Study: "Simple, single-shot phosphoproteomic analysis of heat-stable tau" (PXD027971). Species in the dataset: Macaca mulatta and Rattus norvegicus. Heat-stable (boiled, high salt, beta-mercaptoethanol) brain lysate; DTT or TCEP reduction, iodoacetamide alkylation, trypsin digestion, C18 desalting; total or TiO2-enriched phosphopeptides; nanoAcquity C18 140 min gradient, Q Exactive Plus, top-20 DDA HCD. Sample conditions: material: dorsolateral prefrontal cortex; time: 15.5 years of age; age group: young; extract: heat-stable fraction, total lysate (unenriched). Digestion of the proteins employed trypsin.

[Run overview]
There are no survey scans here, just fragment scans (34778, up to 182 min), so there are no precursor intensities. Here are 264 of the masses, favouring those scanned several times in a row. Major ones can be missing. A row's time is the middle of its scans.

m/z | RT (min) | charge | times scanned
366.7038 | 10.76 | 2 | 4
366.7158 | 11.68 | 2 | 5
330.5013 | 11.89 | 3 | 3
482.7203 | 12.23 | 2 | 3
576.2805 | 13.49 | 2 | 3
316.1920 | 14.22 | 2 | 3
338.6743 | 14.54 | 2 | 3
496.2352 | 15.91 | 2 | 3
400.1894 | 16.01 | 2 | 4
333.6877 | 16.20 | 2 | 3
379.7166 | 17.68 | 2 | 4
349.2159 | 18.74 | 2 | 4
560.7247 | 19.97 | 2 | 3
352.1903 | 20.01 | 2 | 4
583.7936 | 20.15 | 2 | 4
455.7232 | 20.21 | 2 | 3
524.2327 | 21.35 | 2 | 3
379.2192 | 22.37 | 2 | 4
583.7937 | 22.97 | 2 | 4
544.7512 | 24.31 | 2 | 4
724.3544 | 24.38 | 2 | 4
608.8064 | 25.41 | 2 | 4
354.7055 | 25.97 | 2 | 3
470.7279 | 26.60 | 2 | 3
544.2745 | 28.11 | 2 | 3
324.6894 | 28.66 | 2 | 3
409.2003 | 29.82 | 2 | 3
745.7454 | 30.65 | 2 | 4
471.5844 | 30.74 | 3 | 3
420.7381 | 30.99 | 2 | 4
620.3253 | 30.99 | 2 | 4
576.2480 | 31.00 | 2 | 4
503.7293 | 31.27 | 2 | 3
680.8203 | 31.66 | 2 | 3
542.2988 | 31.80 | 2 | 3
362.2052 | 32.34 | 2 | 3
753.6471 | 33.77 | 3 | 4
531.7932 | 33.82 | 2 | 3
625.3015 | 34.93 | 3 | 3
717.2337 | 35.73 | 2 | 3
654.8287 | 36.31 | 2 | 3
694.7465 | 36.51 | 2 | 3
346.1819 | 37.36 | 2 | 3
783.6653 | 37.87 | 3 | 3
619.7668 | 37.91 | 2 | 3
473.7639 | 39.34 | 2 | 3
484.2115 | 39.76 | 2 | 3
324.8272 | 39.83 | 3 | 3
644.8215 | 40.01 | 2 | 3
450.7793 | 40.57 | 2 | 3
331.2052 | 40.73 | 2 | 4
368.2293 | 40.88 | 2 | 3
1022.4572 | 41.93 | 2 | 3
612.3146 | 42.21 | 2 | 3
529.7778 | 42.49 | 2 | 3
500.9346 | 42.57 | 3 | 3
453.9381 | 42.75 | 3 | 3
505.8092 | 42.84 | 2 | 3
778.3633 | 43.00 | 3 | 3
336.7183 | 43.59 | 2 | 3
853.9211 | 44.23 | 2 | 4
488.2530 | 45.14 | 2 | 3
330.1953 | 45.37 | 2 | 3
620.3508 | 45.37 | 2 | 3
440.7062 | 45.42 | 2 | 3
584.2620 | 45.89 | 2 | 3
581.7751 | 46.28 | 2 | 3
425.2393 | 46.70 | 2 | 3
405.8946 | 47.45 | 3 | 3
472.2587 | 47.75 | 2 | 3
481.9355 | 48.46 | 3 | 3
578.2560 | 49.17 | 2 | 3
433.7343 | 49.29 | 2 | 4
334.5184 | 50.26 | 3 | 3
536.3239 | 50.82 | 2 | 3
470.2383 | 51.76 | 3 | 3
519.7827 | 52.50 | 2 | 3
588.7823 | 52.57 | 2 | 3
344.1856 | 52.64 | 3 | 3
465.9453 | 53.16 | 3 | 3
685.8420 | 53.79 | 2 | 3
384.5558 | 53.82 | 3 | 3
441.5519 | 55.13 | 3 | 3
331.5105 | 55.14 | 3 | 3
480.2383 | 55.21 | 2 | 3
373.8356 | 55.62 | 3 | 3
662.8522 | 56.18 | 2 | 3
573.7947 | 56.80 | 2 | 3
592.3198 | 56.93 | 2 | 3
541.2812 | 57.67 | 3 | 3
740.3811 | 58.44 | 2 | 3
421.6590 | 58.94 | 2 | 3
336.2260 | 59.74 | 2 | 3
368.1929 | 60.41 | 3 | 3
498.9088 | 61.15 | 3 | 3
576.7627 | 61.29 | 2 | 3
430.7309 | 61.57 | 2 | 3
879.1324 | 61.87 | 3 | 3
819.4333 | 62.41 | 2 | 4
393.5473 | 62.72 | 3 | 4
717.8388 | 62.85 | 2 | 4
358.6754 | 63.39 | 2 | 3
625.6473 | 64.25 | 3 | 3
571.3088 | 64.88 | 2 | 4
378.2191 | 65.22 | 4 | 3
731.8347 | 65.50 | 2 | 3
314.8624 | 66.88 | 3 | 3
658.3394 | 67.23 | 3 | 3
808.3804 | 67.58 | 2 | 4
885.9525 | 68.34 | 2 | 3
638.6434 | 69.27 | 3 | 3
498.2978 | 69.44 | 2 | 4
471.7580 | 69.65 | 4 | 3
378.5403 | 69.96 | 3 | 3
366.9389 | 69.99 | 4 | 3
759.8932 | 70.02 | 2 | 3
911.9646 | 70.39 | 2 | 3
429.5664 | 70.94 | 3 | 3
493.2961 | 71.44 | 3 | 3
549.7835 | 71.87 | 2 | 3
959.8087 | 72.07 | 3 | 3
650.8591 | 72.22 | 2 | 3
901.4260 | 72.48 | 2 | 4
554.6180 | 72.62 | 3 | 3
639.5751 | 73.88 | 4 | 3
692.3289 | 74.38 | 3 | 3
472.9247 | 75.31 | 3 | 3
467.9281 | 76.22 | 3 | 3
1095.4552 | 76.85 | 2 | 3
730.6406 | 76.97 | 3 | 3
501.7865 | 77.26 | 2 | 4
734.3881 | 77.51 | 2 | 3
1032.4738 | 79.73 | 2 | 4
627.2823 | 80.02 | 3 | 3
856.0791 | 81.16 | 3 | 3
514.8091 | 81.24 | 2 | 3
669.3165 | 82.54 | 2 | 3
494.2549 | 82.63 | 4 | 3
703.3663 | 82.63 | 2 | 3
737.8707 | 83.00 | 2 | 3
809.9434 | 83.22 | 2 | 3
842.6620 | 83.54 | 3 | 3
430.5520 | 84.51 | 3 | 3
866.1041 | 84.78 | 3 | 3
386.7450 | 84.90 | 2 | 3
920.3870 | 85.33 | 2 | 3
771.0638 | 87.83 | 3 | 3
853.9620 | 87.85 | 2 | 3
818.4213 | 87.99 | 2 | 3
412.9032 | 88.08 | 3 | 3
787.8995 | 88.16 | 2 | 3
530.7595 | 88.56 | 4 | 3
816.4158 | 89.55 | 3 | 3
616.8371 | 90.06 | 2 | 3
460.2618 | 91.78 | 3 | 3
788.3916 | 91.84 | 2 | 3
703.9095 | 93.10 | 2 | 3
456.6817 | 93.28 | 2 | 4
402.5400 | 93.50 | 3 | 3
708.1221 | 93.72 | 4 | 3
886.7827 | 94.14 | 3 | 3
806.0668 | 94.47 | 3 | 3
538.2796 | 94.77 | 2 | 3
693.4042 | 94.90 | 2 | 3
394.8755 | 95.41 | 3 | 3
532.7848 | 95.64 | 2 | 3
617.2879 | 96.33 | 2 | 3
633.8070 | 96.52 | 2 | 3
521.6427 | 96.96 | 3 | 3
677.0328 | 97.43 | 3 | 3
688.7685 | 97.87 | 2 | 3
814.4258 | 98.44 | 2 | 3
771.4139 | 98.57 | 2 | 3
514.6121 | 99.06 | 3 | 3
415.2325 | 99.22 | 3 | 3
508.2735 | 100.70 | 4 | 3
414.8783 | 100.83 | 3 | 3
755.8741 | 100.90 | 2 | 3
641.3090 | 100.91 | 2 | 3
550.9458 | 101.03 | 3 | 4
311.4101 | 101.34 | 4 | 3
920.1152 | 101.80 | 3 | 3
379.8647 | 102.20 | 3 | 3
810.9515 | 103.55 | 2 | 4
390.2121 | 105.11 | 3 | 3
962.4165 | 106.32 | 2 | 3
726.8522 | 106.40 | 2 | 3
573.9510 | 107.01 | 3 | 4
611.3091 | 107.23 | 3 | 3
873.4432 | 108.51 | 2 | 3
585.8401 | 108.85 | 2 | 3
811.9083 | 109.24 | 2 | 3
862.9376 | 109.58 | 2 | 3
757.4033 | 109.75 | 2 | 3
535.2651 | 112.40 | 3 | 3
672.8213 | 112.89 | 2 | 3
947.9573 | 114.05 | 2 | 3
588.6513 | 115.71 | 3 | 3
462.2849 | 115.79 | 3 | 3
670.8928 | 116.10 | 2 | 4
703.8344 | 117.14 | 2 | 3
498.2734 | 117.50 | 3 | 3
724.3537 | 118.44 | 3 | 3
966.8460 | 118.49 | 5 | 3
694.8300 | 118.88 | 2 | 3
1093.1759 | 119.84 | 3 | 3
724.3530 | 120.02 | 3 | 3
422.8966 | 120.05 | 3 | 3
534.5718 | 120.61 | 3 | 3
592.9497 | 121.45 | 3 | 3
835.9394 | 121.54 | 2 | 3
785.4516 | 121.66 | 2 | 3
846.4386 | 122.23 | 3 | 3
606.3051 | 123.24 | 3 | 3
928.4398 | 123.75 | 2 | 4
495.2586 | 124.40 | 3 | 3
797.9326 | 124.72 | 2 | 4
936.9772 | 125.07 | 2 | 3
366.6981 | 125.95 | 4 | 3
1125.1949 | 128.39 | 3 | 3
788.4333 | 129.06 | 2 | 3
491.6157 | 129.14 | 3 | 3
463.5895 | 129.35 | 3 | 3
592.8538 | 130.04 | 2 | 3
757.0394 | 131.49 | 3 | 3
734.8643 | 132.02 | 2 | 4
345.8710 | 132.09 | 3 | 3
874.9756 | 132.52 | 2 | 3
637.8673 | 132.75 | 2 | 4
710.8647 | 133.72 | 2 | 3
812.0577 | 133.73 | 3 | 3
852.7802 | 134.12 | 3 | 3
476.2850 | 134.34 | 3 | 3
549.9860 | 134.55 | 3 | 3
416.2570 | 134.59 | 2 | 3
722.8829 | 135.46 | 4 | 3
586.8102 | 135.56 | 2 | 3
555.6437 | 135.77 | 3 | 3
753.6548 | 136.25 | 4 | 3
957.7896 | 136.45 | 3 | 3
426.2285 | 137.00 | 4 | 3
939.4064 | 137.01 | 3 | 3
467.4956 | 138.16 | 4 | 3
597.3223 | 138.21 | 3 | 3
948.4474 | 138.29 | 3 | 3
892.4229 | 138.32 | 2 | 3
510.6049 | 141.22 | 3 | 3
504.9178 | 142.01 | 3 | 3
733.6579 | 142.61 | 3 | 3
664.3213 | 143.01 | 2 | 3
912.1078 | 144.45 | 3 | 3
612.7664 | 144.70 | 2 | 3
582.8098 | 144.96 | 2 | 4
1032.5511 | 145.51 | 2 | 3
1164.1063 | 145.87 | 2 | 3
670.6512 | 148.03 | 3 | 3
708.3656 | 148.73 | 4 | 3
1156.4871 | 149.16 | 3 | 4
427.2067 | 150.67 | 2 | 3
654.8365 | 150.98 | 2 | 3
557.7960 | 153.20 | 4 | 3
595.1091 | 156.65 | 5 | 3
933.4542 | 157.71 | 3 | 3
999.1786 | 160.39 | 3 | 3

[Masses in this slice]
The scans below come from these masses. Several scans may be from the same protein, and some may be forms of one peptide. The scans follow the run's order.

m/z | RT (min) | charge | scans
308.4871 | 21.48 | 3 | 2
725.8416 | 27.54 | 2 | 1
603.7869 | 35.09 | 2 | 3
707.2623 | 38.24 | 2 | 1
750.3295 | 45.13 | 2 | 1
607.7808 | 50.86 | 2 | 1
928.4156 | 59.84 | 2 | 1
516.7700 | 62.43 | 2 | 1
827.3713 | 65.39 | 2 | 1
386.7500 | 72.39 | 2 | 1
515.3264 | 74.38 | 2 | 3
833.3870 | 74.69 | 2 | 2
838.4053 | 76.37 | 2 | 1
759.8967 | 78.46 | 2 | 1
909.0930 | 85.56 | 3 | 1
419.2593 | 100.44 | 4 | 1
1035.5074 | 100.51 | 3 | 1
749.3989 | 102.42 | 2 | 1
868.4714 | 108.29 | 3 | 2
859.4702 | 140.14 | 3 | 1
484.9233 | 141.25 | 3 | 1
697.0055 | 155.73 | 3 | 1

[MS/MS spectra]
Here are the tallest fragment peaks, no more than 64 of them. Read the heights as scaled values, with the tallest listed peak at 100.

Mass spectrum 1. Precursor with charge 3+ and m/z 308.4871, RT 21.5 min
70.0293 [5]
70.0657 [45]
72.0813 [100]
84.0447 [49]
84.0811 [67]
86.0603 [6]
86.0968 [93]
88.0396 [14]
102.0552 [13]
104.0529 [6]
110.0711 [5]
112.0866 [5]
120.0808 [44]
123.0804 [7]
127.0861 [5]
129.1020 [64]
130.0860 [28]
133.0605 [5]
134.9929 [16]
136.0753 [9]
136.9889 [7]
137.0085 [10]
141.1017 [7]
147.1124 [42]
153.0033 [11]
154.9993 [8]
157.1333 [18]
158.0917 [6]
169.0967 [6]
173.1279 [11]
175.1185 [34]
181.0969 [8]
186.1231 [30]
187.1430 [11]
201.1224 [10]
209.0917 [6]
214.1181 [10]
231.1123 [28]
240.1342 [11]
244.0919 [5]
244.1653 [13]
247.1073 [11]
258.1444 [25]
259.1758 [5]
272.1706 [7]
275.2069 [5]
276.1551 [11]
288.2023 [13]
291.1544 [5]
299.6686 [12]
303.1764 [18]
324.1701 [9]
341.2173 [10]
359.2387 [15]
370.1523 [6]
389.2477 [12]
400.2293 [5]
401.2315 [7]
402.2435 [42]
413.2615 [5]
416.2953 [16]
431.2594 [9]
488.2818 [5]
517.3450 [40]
Peak annotations: -
Peptide: unassigned

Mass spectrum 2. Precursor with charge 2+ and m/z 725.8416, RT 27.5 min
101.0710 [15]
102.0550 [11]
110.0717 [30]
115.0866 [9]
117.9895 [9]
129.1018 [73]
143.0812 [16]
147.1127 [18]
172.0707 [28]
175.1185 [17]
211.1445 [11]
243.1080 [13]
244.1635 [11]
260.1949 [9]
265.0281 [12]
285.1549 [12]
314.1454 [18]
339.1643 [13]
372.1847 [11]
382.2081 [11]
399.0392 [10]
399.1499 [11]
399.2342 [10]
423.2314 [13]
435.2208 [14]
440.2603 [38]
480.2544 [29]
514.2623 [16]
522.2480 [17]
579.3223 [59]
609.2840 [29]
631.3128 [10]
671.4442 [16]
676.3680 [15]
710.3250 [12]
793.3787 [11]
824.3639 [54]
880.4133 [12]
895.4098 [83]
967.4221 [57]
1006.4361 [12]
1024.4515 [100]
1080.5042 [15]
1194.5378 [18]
Peak annotations:
* 1024.4515 = y10
* 895.4098 = y9
* 129.1018 = y1-H2O
* 824.3639 = y8
* 609.2840 = y6
* 147.1127 = y1
* 314.1454 = b4
* 1194.5378 = y12
* 522.2480 = y5
* 143.0812 = b2
* 435.2208 = y4
* 243.1080 = internal ANG
* 710.3250 = y7
* 1006.4361 = y10-H2O
* 285.1549 = internal NGL
* 102.0550 = imm E
* 115.0866 = a2
Peptide: AANGLEANTSSSNSK
Estimated probability: 99%

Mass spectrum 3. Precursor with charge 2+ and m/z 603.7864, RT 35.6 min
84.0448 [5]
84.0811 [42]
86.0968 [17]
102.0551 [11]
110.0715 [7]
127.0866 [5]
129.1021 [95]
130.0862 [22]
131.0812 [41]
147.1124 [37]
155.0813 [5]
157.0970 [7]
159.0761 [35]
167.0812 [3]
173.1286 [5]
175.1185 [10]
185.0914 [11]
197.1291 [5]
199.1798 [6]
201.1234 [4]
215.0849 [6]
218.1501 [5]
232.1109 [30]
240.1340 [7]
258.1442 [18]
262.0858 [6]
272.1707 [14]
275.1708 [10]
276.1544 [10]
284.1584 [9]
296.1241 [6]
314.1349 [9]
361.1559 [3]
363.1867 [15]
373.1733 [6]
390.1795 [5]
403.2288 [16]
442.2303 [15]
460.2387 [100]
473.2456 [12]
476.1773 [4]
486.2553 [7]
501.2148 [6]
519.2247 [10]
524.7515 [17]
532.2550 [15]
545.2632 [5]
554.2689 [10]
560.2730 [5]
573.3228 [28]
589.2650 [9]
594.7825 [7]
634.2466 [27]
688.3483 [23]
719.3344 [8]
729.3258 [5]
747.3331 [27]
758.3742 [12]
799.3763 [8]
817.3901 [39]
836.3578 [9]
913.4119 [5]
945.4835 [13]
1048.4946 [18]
Peak annotations:
* 460.2387 = y4
* 129.1021 = y1-H2O
* 84.0811 = imm K-NH3
* 131.0812 = a2
* 817.3901 = y7
* 147.1124 = y1
* 159.0761 = b2
* 232.1109 = internal CK
* 573.3228 = y5
* 634.2466 = b6
* 747.3331 = b7
* 688.3483 = y6
* 130.0862 = y1-NH3
* 1048.4946 = y9
* 258.1442 = y2-H2O
* 524.7515 = y9^2
* 86.0968 = imm L/I
* 363.1867 = y3
* 442.2303 = y4-H2O
* 945.4835 = y8
* 473.2456 = y8^2
* 185.0914 = internal PS
* 102.0551 = imm E
* 519.2247 = b5
* 276.1544 = y2
* 314.1349 = internal PSE
* 719.3344 = a7
* 799.3763 = y7-H2O
* 486.2553 = internal KEDI
* 594.7825 = p-H2O^2
* 157.0970 = internal PS-CO
* 296.1241 = internal PSE-H2O
* 262.0858 = b3
* 501.2148 = b5-H2O
* 373.1733 = internal KED
* 560.2730 = y10^2
* 390.1795 = b4
* 84.0448 = imm E-H2O
* 729.3258 = b7-H2O
* 913.4119 = b9-H2O
* 476.1773 = internal CKED
* 361.1559 = internal CKE
* 167.0812 = internal PS-H2O
Peptide: SACKEDIPSEK
Estimated probability: 99%

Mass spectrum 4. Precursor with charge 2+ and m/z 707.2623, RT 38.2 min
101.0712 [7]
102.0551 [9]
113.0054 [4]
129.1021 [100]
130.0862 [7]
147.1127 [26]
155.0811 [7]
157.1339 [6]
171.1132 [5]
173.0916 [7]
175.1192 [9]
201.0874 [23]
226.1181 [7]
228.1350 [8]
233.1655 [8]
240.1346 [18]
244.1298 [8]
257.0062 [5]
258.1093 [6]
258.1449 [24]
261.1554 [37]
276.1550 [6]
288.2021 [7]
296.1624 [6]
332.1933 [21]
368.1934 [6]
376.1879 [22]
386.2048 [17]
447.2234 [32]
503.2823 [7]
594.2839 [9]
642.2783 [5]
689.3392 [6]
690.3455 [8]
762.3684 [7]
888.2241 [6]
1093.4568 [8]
Peak annotations: -
Peptide: not identified

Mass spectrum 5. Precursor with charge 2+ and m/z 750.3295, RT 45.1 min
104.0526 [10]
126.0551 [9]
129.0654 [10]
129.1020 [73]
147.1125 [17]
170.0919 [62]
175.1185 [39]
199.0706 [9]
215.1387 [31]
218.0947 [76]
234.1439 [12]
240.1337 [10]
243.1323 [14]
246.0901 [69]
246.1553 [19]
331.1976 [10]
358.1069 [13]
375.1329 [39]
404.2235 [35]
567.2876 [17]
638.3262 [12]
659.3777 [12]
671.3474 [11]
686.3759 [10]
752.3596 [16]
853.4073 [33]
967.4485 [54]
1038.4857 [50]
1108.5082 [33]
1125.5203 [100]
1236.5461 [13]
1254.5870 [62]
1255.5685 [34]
Peak annotations:
* 1125.5203 = y10
* 218.0947 = a2
* 246.0901 = b2
* 1254.5870 = y11
* 967.4485 = y8
* 1038.4857 = y9
* 375.1329 = b3
* 175.1185 = y1
* 404.2235 = y3
* 853.4073 = y7
* 1108.5082 = y10-NH3
* 567.2876 = y4
* 752.3596 = y6
* 358.1069 = b3-NH3
* 1236.5461 = y11-H2O
* 638.3262 = y5
* 104.0526 = imm M
Peptide: NMESANTNAYTQR
Estimated probability: 99%

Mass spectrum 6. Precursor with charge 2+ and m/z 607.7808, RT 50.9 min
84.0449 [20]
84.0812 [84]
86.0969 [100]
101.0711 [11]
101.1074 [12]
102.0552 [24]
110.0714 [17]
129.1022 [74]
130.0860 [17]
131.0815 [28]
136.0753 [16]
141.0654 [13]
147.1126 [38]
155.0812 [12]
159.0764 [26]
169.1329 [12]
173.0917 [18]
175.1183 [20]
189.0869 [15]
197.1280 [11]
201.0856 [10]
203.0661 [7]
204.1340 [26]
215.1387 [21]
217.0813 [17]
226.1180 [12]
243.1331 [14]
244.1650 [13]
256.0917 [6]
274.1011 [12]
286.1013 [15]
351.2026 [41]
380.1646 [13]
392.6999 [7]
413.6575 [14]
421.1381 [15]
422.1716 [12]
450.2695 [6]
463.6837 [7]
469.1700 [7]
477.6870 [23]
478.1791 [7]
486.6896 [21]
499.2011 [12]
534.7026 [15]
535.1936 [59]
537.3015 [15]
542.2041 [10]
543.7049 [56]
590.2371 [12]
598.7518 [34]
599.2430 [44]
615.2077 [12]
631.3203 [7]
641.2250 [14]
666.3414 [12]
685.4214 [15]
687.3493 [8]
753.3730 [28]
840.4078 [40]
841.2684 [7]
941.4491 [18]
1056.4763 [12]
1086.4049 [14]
Peak annotations:
* 84.0812 = imm K-NH3
* 129.1022 = y1-H2O
* 351.2026 = y3
* 840.4078 = y8
* 147.1126 = y1
* 753.3730 = y7
* 131.0815 = a2
* 159.0764 = b2
* 204.1340 = y2
* 102.0552 = imm E
* 84.0449 = imm E-H2O
* 941.4491 = y9
* 130.0860 = y1-NH3
* 537.3015 = y5
* 141.0654 = b2-H2O
* 1056.4763 = y10
* 666.3414 = y6
* 274.1011 = b3
* 101.1074 = imm K
* 256.0917 = b3-H2O
* 450.2695 = y4
Peptide: ASDTSSESVFGK
Estimated probability: 99%

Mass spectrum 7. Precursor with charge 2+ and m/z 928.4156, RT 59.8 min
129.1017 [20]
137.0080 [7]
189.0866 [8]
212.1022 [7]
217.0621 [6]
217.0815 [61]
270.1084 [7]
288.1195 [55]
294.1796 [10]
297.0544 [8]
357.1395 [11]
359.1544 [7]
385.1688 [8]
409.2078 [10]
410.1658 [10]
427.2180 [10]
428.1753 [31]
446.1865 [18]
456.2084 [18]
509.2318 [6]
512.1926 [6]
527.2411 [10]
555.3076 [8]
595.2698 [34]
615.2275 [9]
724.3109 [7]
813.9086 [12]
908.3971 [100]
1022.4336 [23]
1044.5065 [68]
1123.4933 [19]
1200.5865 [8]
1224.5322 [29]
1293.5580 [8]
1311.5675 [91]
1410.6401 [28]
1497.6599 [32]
Peak annotations:
* 908.3971 = y8
* 1311.5675 = y12
* 217.0815 = b2
* 288.1195 = b3
* 595.2698 = y5
* 1497.6599 = y14
* 428.1753 = b5-H2O
* 1224.5322 = y11
* 1410.6401 = y13
* 1022.4336 = y9
* 129.1017 = y1-H2O
* 1123.4933 = y10
* 446.1865 = b5
* 409.2078 = y3
* 527.2411 = b6-H2O
* 294.1796 = y2
* 615.2275 = internal PSQ(+0.98)GED
* 189.0866 = a2
* 1293.5580 = y12-H2O
* 359.1544 = b4
* 270.1084 = b3-H2O
* 212.1022 = internal NP
* 724.3109 = y6
Peptide: SEAASVSTTNPSQ(+0.98)GEDFK
Estimated probability: 98%

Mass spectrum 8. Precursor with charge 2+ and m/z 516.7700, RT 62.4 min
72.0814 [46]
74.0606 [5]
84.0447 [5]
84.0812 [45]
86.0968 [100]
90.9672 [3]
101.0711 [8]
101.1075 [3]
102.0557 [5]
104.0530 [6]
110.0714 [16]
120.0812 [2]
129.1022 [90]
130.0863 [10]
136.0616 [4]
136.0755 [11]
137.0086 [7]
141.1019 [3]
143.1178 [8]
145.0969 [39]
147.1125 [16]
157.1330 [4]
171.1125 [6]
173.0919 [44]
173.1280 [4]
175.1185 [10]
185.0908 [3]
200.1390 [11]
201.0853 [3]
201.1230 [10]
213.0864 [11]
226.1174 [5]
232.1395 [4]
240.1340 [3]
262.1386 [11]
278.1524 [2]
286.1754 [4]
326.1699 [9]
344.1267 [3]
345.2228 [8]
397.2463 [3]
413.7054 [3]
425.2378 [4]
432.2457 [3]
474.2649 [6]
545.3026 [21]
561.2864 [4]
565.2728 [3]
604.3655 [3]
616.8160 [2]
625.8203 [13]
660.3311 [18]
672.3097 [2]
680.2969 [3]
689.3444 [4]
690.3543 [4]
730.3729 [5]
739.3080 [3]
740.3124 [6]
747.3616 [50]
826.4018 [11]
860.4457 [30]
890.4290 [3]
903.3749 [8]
Peak annotations:
* 86.0968 = imm L/I
* 747.3616 = y7
* 173.0919 = b2
* 145.0969 = a2
* 860.4457 = y8
* 545.3026 = y5
* 660.3311 = y6
* 175.1185 = y1
* 201.1230 = internal LS
* 345.2228 = y3
* 474.2649 = y4
* 102.0557 = imm E
* 84.0447 = imm E-H2O
* 74.0606 = a1
* 286.1754 = b3
* 173.1280 = internal LS-CO
* 232.1395 = y2
* 201.0853 = internal AE
Peptide: TALSDAELGR
Estimated probability: 99%
Likely co-fragmented peptide: VAKPDLVHQEAVDK, charge 3, m/z 516.95; its peaks: y1 147.1125, b2 171.1125, y2 262.1386, y4 432.2457, y5 561.2864, y6 689.3444, y7 826.4018

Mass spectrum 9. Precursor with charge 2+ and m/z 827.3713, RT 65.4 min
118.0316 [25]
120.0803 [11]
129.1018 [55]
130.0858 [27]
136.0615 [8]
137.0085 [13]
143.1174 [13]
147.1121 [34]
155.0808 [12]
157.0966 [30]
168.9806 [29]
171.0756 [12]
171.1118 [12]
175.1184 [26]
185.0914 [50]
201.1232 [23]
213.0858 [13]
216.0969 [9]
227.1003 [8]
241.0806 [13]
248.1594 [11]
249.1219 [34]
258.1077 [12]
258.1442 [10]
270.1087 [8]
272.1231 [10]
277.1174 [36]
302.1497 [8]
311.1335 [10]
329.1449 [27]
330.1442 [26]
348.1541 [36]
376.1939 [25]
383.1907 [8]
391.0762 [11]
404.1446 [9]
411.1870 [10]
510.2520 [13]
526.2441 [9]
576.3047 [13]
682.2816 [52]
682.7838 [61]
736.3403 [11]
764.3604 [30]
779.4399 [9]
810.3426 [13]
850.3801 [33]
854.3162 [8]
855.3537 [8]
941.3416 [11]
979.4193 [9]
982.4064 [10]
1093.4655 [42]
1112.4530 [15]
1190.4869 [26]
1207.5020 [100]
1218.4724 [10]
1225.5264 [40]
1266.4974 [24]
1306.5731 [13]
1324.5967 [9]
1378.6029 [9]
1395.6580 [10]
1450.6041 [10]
Peak annotations:
* 1207.5020 = y10
* 1093.4655 = y9
* 277.1174 = b2
* 348.1541 = b3
* 249.1219 = a2
* 850.3801 = y7
* 330.1442 = b3-H2O
* 175.1184 = y1
* 1190.4869 = y10-NH3
* 376.1939 = y3
* 576.3047 = y5
* 1306.5731 = y11
* 736.3403 = y6
* 120.0803 = imm F
* 979.4193 = y8
Peptide: EFAVNNENC(+57.02)SLSNR
Estimated probability: 99%

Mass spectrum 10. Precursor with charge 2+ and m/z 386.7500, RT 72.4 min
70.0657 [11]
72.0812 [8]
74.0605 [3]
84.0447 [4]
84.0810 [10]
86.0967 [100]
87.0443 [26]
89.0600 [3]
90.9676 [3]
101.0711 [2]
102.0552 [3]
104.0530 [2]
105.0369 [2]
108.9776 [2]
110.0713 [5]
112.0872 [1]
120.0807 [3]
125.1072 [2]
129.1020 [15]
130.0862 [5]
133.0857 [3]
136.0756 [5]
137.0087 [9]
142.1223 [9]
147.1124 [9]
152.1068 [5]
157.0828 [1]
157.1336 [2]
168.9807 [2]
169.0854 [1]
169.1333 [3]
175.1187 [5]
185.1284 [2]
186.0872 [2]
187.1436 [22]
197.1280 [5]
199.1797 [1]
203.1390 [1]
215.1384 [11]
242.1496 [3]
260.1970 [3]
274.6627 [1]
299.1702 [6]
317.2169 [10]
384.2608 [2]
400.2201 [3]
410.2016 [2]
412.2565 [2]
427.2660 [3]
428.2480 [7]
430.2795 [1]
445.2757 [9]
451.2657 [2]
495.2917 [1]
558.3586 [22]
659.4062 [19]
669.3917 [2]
Peak annotations:
* 86.0967 = imm L/I
* 558.3586 = y5
* 187.1436 = a2
* 659.4062 = y6
* 129.1020 = y1-H2O
* 215.1384 = b2
* 84.0810 = imm K-NH3
* 317.2169 = y3
* 147.1124 = y1
* 445.2757 = y4
* 428.2480 = y4-NH3
* 299.1702 = internal IQG
* 197.1280 = b2-H2O
* 130.0862 = y1-NH3
* 84.0447 = imm Q-NH3
* 242.1496 = internal IQ
* 427.2660 = y4-H2O
* 74.0605 = imm T
* 400.2201 = internal TIQG
* 260.1970 = y2
* 101.0711 = imm Q
* 412.2565 = internal IQGL
* 186.0872 = internal QG
* 495.2917 = b5-H2O
Peptide: LTIQGLK
Estimated probability: 95%

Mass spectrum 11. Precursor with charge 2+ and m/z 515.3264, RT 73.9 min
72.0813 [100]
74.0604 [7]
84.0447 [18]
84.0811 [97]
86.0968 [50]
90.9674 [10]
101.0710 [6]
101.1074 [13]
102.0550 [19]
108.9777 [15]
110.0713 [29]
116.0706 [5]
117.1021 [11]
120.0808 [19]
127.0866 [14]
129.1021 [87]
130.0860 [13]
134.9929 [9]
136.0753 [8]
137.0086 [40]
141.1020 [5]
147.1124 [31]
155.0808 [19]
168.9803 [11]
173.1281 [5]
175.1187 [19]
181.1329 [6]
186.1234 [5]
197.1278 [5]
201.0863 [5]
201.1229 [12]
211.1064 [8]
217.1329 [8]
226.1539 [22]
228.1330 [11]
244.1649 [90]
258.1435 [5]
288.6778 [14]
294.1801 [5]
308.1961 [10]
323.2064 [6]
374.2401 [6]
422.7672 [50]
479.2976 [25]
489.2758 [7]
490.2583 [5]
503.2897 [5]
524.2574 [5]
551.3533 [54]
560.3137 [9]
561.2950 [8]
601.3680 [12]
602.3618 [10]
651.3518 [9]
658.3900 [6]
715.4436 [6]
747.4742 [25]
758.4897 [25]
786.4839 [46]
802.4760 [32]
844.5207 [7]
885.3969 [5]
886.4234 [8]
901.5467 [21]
Peak annotations:
* 72.0813 = imm V
* 84.0811 = imm K-NH3
* 244.1649 = y2
* 129.1021 = y1-H2O
* 551.3533 = y5
* 86.0968 = imm L/I
* 422.7672 = y8^2
* 786.4839 = b8
* 147.1124 = y1
* 758.4897 = a8
* 479.2976 = b5
* 747.4742 = y7
* 226.1539 = y2-H2O
* 901.5467 = y9
* 155.0808 = internal GP
* 288.6778 = b6^2
* 127.0866 = internal GP-CO
* 101.1074 = a1
* 130.0860 = y1-NH3
* 601.3680 = internal PPVPPL
* 308.1961 = internal PPL
* 844.5207 = y8
* 374.2401 = y7^2
* 294.1801 = internal PPV
* 186.1234 = b2
* 197.1278 = internal PV
Peptide: KGPPVPPLPK
Estimated probability: 99%

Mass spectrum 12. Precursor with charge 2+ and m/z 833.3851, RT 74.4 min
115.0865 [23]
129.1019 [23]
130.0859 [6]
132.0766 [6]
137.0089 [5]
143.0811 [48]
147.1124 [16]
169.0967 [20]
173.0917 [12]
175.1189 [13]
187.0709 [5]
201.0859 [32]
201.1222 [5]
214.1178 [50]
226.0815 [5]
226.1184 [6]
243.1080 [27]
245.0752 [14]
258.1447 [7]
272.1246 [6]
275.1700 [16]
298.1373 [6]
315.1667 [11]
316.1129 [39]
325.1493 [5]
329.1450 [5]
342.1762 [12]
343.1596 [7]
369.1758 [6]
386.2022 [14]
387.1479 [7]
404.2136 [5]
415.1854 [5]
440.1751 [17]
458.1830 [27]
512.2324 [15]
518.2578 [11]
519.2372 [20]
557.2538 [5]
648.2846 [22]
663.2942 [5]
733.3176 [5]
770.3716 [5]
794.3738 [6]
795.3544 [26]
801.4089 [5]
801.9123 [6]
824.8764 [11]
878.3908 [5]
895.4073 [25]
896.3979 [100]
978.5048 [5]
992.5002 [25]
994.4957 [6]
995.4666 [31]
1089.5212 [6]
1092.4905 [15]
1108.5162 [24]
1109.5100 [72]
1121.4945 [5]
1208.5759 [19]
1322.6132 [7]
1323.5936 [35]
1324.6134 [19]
Peak annotations:
* 896.3979 = y7
* 1109.5100 = y9
* 214.1178 = b3
* 143.0811 = b2
* 316.1129 = internal AED
* 1323.5936 = y11
* 201.0859 = internal AE
* 995.4666 = y8
* 458.1830 = b5
* 795.3544 = y6
* 129.1019 = y1-H2O
* 115.0865 = a2
* 648.2846 = y5
* 519.2372 = y4
* 1208.5759 = y10
* 440.1751 = b5-H2O
* 275.1700 = y2
* 147.1124 = y1
* 1092.4905 = y9-NH3
* 245.0752 = internal ED
* 386.2022 = y3-H2O
* 173.0917 = internal AE-CO
* 315.1667 = a4
* 824.8764 = p-NH3^2
* 258.1447 = y2-NH3
* 387.1479 = internal AAED
* 343.1596 = b4
* 272.1246 = internal AAE
* 130.0859 = y1-NH3
* 325.1493 = b4-H2O
* 404.2136 = y3
* 557.2538 = b6
* 201.1222 = internal VT
* 329.1450 = internal DVN
* 878.3908 = y7-H2O
* 770.3716 = b8
Peptide: AAAEDVNVTFEDQ(+0.98)QK
Estimated probability: 95%

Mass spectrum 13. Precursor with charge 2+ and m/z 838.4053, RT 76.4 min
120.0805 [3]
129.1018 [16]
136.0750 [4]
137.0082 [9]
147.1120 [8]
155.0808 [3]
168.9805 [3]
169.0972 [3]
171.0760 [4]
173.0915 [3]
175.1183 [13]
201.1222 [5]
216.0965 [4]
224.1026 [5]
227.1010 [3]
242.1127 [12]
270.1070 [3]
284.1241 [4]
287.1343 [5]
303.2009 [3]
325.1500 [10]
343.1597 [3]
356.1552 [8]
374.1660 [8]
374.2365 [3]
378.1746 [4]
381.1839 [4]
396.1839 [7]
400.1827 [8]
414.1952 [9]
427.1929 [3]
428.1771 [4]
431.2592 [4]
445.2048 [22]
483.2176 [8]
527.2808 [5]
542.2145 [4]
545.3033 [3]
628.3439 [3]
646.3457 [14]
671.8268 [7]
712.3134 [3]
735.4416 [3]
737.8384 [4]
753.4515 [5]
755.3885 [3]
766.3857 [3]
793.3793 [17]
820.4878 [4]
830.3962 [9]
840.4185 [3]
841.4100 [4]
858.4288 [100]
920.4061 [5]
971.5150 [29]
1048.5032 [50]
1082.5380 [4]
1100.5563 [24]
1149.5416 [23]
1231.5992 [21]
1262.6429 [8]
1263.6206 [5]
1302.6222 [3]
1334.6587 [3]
Peak annotations:
* 858.4288 = y9
* 971.5150 = y10
* 1100.5563 = y11
* 445.2048 = b5
* 1231.5992 = y12
* 129.1018 = y1-H2O
* 646.3457 = y7
* 242.1127 = b3-H2O
* 356.1552 = b4-H2O
* 374.1660 = b4
* 147.1120 = y1
* 287.1343 = internal TNA
* 1082.5380 = y11-H2O
* 428.1771 = b5-NH3
* 841.4100 = y9-NH3
* 216.0965 = internal TN
* 431.2592 = y5
* 840.4185 = y9-H2O
* 628.3439 = y7-H2O
* 427.1929 = b5-H2O
* 1302.6222 = y13
* 303.2009 = y3
* 374.2365 = y4
* 545.3033 = y6
Peptide: ASTNAMELPDTNGAGVK
Estimated probability: 98%

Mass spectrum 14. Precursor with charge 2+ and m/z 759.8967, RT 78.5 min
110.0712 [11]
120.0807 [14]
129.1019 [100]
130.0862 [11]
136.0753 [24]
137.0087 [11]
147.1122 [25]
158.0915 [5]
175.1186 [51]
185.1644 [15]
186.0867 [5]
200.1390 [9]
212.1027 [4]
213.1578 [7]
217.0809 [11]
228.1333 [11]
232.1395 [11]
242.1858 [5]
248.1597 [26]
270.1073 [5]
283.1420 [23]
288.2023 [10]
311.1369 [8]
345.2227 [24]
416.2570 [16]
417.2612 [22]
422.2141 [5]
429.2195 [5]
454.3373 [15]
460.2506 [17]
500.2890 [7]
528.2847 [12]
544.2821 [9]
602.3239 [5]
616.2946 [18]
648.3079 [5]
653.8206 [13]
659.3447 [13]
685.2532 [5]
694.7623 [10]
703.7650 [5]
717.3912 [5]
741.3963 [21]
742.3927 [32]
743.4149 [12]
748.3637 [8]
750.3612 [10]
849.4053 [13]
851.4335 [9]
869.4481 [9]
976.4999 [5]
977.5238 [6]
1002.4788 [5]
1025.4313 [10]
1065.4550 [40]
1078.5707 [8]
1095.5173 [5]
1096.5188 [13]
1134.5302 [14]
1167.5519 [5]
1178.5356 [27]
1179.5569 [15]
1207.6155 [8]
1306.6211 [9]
Peak annotations:
* 129.1019 = y1-H2O
* 1065.4550 = y9
* 1178.5356 = y10
* 248.1597 = y2
* 147.1122 = y1
* 185.1644 = a2
* 454.3373 = b4
* 653.8206 = y11^2
* 130.0862 = y1-NH3
* 1306.6211 = y11
* 213.1578 = b2
Peptide: VLKISEEDELDTK
Estimated probability: 90%

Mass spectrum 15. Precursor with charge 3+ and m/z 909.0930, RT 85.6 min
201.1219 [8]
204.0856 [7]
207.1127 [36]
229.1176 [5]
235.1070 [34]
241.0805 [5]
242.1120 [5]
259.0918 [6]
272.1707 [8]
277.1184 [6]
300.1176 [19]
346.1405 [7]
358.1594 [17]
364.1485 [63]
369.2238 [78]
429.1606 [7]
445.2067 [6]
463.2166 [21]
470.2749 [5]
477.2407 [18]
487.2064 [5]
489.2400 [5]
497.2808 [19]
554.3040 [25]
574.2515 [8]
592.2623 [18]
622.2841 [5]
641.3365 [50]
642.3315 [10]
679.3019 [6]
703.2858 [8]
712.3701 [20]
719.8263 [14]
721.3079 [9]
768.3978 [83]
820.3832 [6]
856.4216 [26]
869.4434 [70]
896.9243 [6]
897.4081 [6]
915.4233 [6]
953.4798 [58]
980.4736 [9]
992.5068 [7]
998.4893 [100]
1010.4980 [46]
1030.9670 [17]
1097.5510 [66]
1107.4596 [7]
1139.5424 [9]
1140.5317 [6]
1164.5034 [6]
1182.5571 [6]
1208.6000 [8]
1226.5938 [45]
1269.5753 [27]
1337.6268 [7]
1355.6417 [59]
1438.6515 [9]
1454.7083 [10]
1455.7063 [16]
Peak annotations:
* 641.3365 = y10^2
* 1010.4980 = y18^2
* 1226.5938 = b24-H3PO4^2
* 856.4216 = y16-H3PO4^2
* 272.1707 = y2
* 915.4233 = b9
* 896.9243 = y16-NH3^2
* 1182.5571 = y9
* 1140.5317 = y20^2
* 897.4081 = b9-H2O
* 445.2067 = b5
* 242.1120 = b3-H2O
Peptide: ASTNAMELPDNNGAGVKSQRPFS(+79.97)PR isolated at M+1
Estimated probability: 45%
Also possible: ASTNAMELPDNNGAGVKS(+79.97)QRPFSPR isolated at M+1, probability 15%

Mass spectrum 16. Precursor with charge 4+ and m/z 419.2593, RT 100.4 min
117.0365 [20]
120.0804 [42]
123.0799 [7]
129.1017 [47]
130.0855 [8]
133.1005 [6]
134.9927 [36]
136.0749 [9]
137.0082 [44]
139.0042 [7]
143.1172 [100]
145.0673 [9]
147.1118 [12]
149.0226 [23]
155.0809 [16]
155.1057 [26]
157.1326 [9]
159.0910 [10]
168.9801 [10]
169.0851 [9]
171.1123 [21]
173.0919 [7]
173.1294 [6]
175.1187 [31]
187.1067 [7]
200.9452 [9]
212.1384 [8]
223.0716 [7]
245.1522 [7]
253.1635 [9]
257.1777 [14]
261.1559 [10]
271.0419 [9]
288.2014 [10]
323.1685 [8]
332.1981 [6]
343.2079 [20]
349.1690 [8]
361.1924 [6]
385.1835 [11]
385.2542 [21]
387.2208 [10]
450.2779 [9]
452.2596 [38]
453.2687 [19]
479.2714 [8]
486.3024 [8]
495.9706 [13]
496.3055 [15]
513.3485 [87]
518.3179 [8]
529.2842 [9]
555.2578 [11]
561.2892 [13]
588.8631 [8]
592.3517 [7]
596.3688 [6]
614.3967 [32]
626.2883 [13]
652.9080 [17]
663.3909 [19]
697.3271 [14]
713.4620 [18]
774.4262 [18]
Peak annotations:
* 143.1172 = a2
* 513.3485 = y4
* 129.1017 = y1-H2O
* 614.3967 = y5
* 171.1123 = b2
* 713.4620 = y6
* 652.9080 = y11^2
* 257.1777 = y4^2
* 147.1118 = y1
* 323.1685 = internal PPQ
* 130.0855 = y1-NH3
* 479.2714 = internal RPPQ
* 518.3179 = y9^2
* 596.3688 = y10^2
Peptide: GLQALRPPQVTPLRK
Estimated probability: 99%

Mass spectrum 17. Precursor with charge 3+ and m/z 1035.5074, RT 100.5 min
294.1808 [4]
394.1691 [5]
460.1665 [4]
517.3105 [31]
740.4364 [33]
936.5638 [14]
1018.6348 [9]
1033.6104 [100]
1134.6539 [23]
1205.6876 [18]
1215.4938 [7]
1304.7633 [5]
Peak annotations:
* 1033.6104 = y9
* 740.4364 = y6
* 517.3105 = y9^2
* 1134.6539 = y10
* 1205.6876 = y11
* 936.5638 = y8
* 1215.4938 = b11
* 1304.7633 = y12
* 294.1808 = internal PPV
* 460.1665 = b5-H2O
Peptide: DSSTSYTETKDPSSGQEVATPPVPQLQVR
Estimated probability: 90%

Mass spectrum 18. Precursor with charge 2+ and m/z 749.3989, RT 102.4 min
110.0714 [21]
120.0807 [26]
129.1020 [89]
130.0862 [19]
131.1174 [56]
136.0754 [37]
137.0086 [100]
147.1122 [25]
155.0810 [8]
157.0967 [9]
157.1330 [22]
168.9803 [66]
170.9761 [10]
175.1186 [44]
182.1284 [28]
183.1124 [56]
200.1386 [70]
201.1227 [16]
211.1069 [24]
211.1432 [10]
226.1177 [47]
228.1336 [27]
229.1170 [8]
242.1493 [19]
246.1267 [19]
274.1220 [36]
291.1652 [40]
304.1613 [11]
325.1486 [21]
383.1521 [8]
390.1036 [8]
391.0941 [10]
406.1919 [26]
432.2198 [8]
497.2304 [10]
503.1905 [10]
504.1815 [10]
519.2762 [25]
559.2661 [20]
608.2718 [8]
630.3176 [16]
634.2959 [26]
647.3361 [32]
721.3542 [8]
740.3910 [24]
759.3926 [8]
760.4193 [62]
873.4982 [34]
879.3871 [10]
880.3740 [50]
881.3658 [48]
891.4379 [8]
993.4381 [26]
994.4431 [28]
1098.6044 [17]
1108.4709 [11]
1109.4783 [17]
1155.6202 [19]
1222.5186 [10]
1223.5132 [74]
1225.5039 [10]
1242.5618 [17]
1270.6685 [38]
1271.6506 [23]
Peak annotations:
* 129.1020 = y1-H2O
* 200.1386 = a2
* 760.4193 = y7
* 291.1652 = y3
* 1270.6685 = y12
* 873.4982 = y8
* 647.3361 = y6
* 228.1336 = b2
* 406.1919 = y4
* 147.1122 = y1
* 519.2762 = y5
* 211.1069 = b2-NH3
* 740.3910 = p-H2O^2
* 325.1486 = b3-H2O
* 130.0862 = y1-NH3
* 1155.6202 = y11
* 1098.6044 = y10
* 630.3176 = y6-NH3
* 497.2304 = b5
* 721.3542 = b7-NH3
* 608.2718 = b6-NH3
* 383.1521 = b4-NH3
Peptide: QVDGPQLLQLDGSK
Estimated probability: 99%

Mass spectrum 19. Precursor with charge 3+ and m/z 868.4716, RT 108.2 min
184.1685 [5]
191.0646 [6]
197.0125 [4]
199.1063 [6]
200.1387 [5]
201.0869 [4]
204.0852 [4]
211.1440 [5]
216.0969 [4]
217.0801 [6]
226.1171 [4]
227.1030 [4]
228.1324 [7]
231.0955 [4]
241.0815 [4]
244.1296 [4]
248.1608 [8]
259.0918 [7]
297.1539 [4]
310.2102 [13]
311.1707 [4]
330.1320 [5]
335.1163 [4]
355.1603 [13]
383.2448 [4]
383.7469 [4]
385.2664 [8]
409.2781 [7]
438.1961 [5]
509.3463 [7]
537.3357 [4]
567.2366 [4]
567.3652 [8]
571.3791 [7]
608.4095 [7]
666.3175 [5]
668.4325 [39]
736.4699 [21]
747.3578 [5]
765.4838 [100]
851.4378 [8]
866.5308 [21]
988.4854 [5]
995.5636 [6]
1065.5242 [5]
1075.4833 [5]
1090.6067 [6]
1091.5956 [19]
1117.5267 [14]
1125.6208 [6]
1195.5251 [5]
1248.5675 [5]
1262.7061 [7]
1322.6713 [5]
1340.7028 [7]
Peak annotations:
* 765.4838 = y7
* 668.4325 = y6
* 866.5308 = y8
* 736.4699 = b7
* 355.1603 = internal QPE
* 310.2102 = internal PLV
* 248.1608 = y2
* 571.3791 = y5
* 1262.7061 = b12
* 1340.7028 = y12
* 409.2781 = internal PLVV
* 608.4095 = b6
* 259.0918 = internal EE
* 228.1324 = internal VQ
* 509.3463 = b5
* 199.1063 = internal TP
* 217.0801 = internal SE
* 995.5636 = y9
* 211.1440 = internal PL
* 1322.6713 = y12-H2O
* 200.1387 = b2
* 241.0815 = internal EE-H2O
* 537.3357 = internal PLVVQ
* 383.7469 = y7^2 iso1
* 227.1030 = internal PE
* 226.1171 = internal QP
* 383.2448 = y7^2
* 231.0955 = internal ET
Peptide: KAPLVVQPEQTASEEETPPPLLTK isolated at M+1
Estimated probability: 99%

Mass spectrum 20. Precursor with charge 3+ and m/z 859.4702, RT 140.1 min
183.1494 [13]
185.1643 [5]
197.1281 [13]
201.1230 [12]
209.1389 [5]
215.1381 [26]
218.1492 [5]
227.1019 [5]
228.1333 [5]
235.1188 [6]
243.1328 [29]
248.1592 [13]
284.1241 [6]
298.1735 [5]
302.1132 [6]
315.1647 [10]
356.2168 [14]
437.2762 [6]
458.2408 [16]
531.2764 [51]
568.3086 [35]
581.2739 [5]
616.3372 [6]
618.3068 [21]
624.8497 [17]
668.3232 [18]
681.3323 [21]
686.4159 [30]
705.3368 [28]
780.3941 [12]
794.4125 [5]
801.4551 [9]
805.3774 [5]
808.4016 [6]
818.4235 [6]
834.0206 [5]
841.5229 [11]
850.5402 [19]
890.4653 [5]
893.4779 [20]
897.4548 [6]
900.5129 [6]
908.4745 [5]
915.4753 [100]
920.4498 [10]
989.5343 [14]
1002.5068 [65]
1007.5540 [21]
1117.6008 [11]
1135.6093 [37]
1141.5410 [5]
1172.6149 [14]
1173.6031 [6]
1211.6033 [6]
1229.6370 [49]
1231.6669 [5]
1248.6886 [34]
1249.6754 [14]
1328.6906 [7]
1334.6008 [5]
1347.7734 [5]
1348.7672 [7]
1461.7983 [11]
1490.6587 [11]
Peak annotations:
* 915.4753 = y9
* 1002.5068 = y10
* 531.2764 = y5
* 1229.6370 = y13
* 1135.6093 = b10
* 568.3086 = b10^2
* 1248.6886 = b11
* 243.1328 = b2
* 705.3368 = y7
* 215.1381 = a2
* 1007.5540 = b9
* 618.3068 = y6
* 624.8497 = b11^2
* 458.2408 = y9^2
* 356.2168 = b3
* 989.5343 = b9-H2O
* 1172.6149 = y12
* 248.1592 = y2
* 201.1230 = internal TV
* 1461.7983 = b14
* 1117.6008 = b10-H2O
* 315.1647 = internal VSQ
* 1348.7672 = b12 iso1
* 1328.6906 = y14
* 818.4235 = y8
* 284.1241 = internal PAD
* 897.4548 = y9-H2O
* 437.2762 = b4-H2O
* 616.3372 = b11-NH3^2
* 890.4653 = b8-H2O
* 298.1735 = internal LSP
* 1347.7734 = b12
* 908.4745 = b8
* 228.1333 = internal VQ
* 1231.6669 = b11-NH3
Peptide: ELLVSQHTVQLVGGLSPLSSPADTK
Estimated probability: 99%

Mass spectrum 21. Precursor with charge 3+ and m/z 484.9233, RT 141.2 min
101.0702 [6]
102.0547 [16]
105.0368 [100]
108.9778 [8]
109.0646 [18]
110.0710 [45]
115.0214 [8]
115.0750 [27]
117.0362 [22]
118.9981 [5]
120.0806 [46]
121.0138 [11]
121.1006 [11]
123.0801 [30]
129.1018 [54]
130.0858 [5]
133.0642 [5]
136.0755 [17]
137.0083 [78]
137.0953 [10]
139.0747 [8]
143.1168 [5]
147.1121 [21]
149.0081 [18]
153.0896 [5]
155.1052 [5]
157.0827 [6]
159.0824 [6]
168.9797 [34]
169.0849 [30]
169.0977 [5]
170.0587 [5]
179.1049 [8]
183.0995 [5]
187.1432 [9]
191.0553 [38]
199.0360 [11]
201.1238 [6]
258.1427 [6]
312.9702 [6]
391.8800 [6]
Peak annotations: -
Peptide: unknown

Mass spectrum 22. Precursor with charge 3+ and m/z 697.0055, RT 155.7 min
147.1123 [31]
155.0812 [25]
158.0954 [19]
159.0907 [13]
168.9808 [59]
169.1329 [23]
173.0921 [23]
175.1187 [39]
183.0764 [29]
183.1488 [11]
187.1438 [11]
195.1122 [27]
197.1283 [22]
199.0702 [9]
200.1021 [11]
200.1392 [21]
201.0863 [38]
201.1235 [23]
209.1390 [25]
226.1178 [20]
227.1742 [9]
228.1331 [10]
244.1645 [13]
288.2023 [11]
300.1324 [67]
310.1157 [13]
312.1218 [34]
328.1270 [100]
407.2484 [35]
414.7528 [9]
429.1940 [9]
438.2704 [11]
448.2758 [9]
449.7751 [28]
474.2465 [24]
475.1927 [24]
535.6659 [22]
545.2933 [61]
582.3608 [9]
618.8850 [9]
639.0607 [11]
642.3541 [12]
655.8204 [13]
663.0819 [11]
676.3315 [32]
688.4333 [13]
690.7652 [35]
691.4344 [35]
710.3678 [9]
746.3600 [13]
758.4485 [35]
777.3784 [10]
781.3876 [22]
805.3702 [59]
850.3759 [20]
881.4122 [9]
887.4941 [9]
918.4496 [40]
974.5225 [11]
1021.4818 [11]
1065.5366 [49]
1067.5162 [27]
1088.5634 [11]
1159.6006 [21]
Peak annotations: -
Peptide: unidentified

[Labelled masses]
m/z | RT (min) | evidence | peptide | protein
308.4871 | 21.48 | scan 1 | not assigned | -
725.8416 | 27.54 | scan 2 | AANGLEANTSSSNSK | LUZP1
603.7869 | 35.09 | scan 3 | SACKEDIPSEK | Pea15
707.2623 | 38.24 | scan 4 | not assigned | -
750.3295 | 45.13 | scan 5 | NMESANTNAYTQR | LUZP1
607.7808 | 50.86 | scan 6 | ASDTSSESVFGK | LUZP1
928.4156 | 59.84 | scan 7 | SEAASVSTTNPSQ(+0.98)GEDFK | NCAM1
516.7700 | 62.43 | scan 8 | TALSDAELGR | PRR36
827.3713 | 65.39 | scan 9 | EFAVNNENC(+57.02)SLSNR | LUZP1
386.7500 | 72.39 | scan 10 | LTIQGLK | ACO2
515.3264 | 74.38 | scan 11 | KGPPVPPLPK | Amph
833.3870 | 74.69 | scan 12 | AAAEDVNVTFEDQ(+0.98)QK | PFDN4
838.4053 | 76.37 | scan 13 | ASTNAMELPDTNGAGVK | LUZP1
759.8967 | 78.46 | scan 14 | VLKISEEDELDTK | Pea15
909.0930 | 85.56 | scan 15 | ASTNAMELPDNNGAGVKSQRPFS(+79.97)PR isolated at M+1 (only a guess) | a variant or close relative of LUZP1, if the peptide is right
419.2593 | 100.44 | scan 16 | GLQALRPPQVTPLRK | PRR36
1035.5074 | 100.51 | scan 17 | DSSTSYTETKDPSSGQEVATPPVPQLQVR | ACIN1
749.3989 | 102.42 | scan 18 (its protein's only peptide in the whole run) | QVDGPQLLQLDGSK | Samd14 (rests on one peptide)
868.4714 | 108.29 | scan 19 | KAPLVVQPEQTASEEETPPPLLTK isolated at M+1 | ACIN1
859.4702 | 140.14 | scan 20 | ELLVSQHTVQLVGGLSPLSSPADTK | ACIN1
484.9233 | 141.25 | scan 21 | not assigned | -
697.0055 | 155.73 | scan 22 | not assigned | -

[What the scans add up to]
- Scans 2, 5, 6, 9 and 13: 5 peptides of Leucine zipper protein 1 (LUZP1, A0A1D5Q724). These scans cover residues 406-419, 530-541, 584-598, 723-739 and 943-955 of its 1075 residues. Scan 15 may belong here too.
- Scans 3 and 14: 2 peptides of Astrocytic phosphoprotein PEA-15 (Pea15, Q5U318, Rattus norvegicus). These scans cover residues 25-35 and 86-98 of its 130 residues.
- Scans 8 and 16: 2 peptides of Proline rich 36 (PRR36, F7AVI8). These scans cover residues 275-289 and 1275-1284 of its 1326 residues.
- Scans 17, 19 and 20: 3 peptides of Apoptotic chromatin condensation inducer in the nucleus (ACIN1, A0A1D5QZ94). These scans cover residues 397-420, 462-486 and 662-690 of its 1340 residues.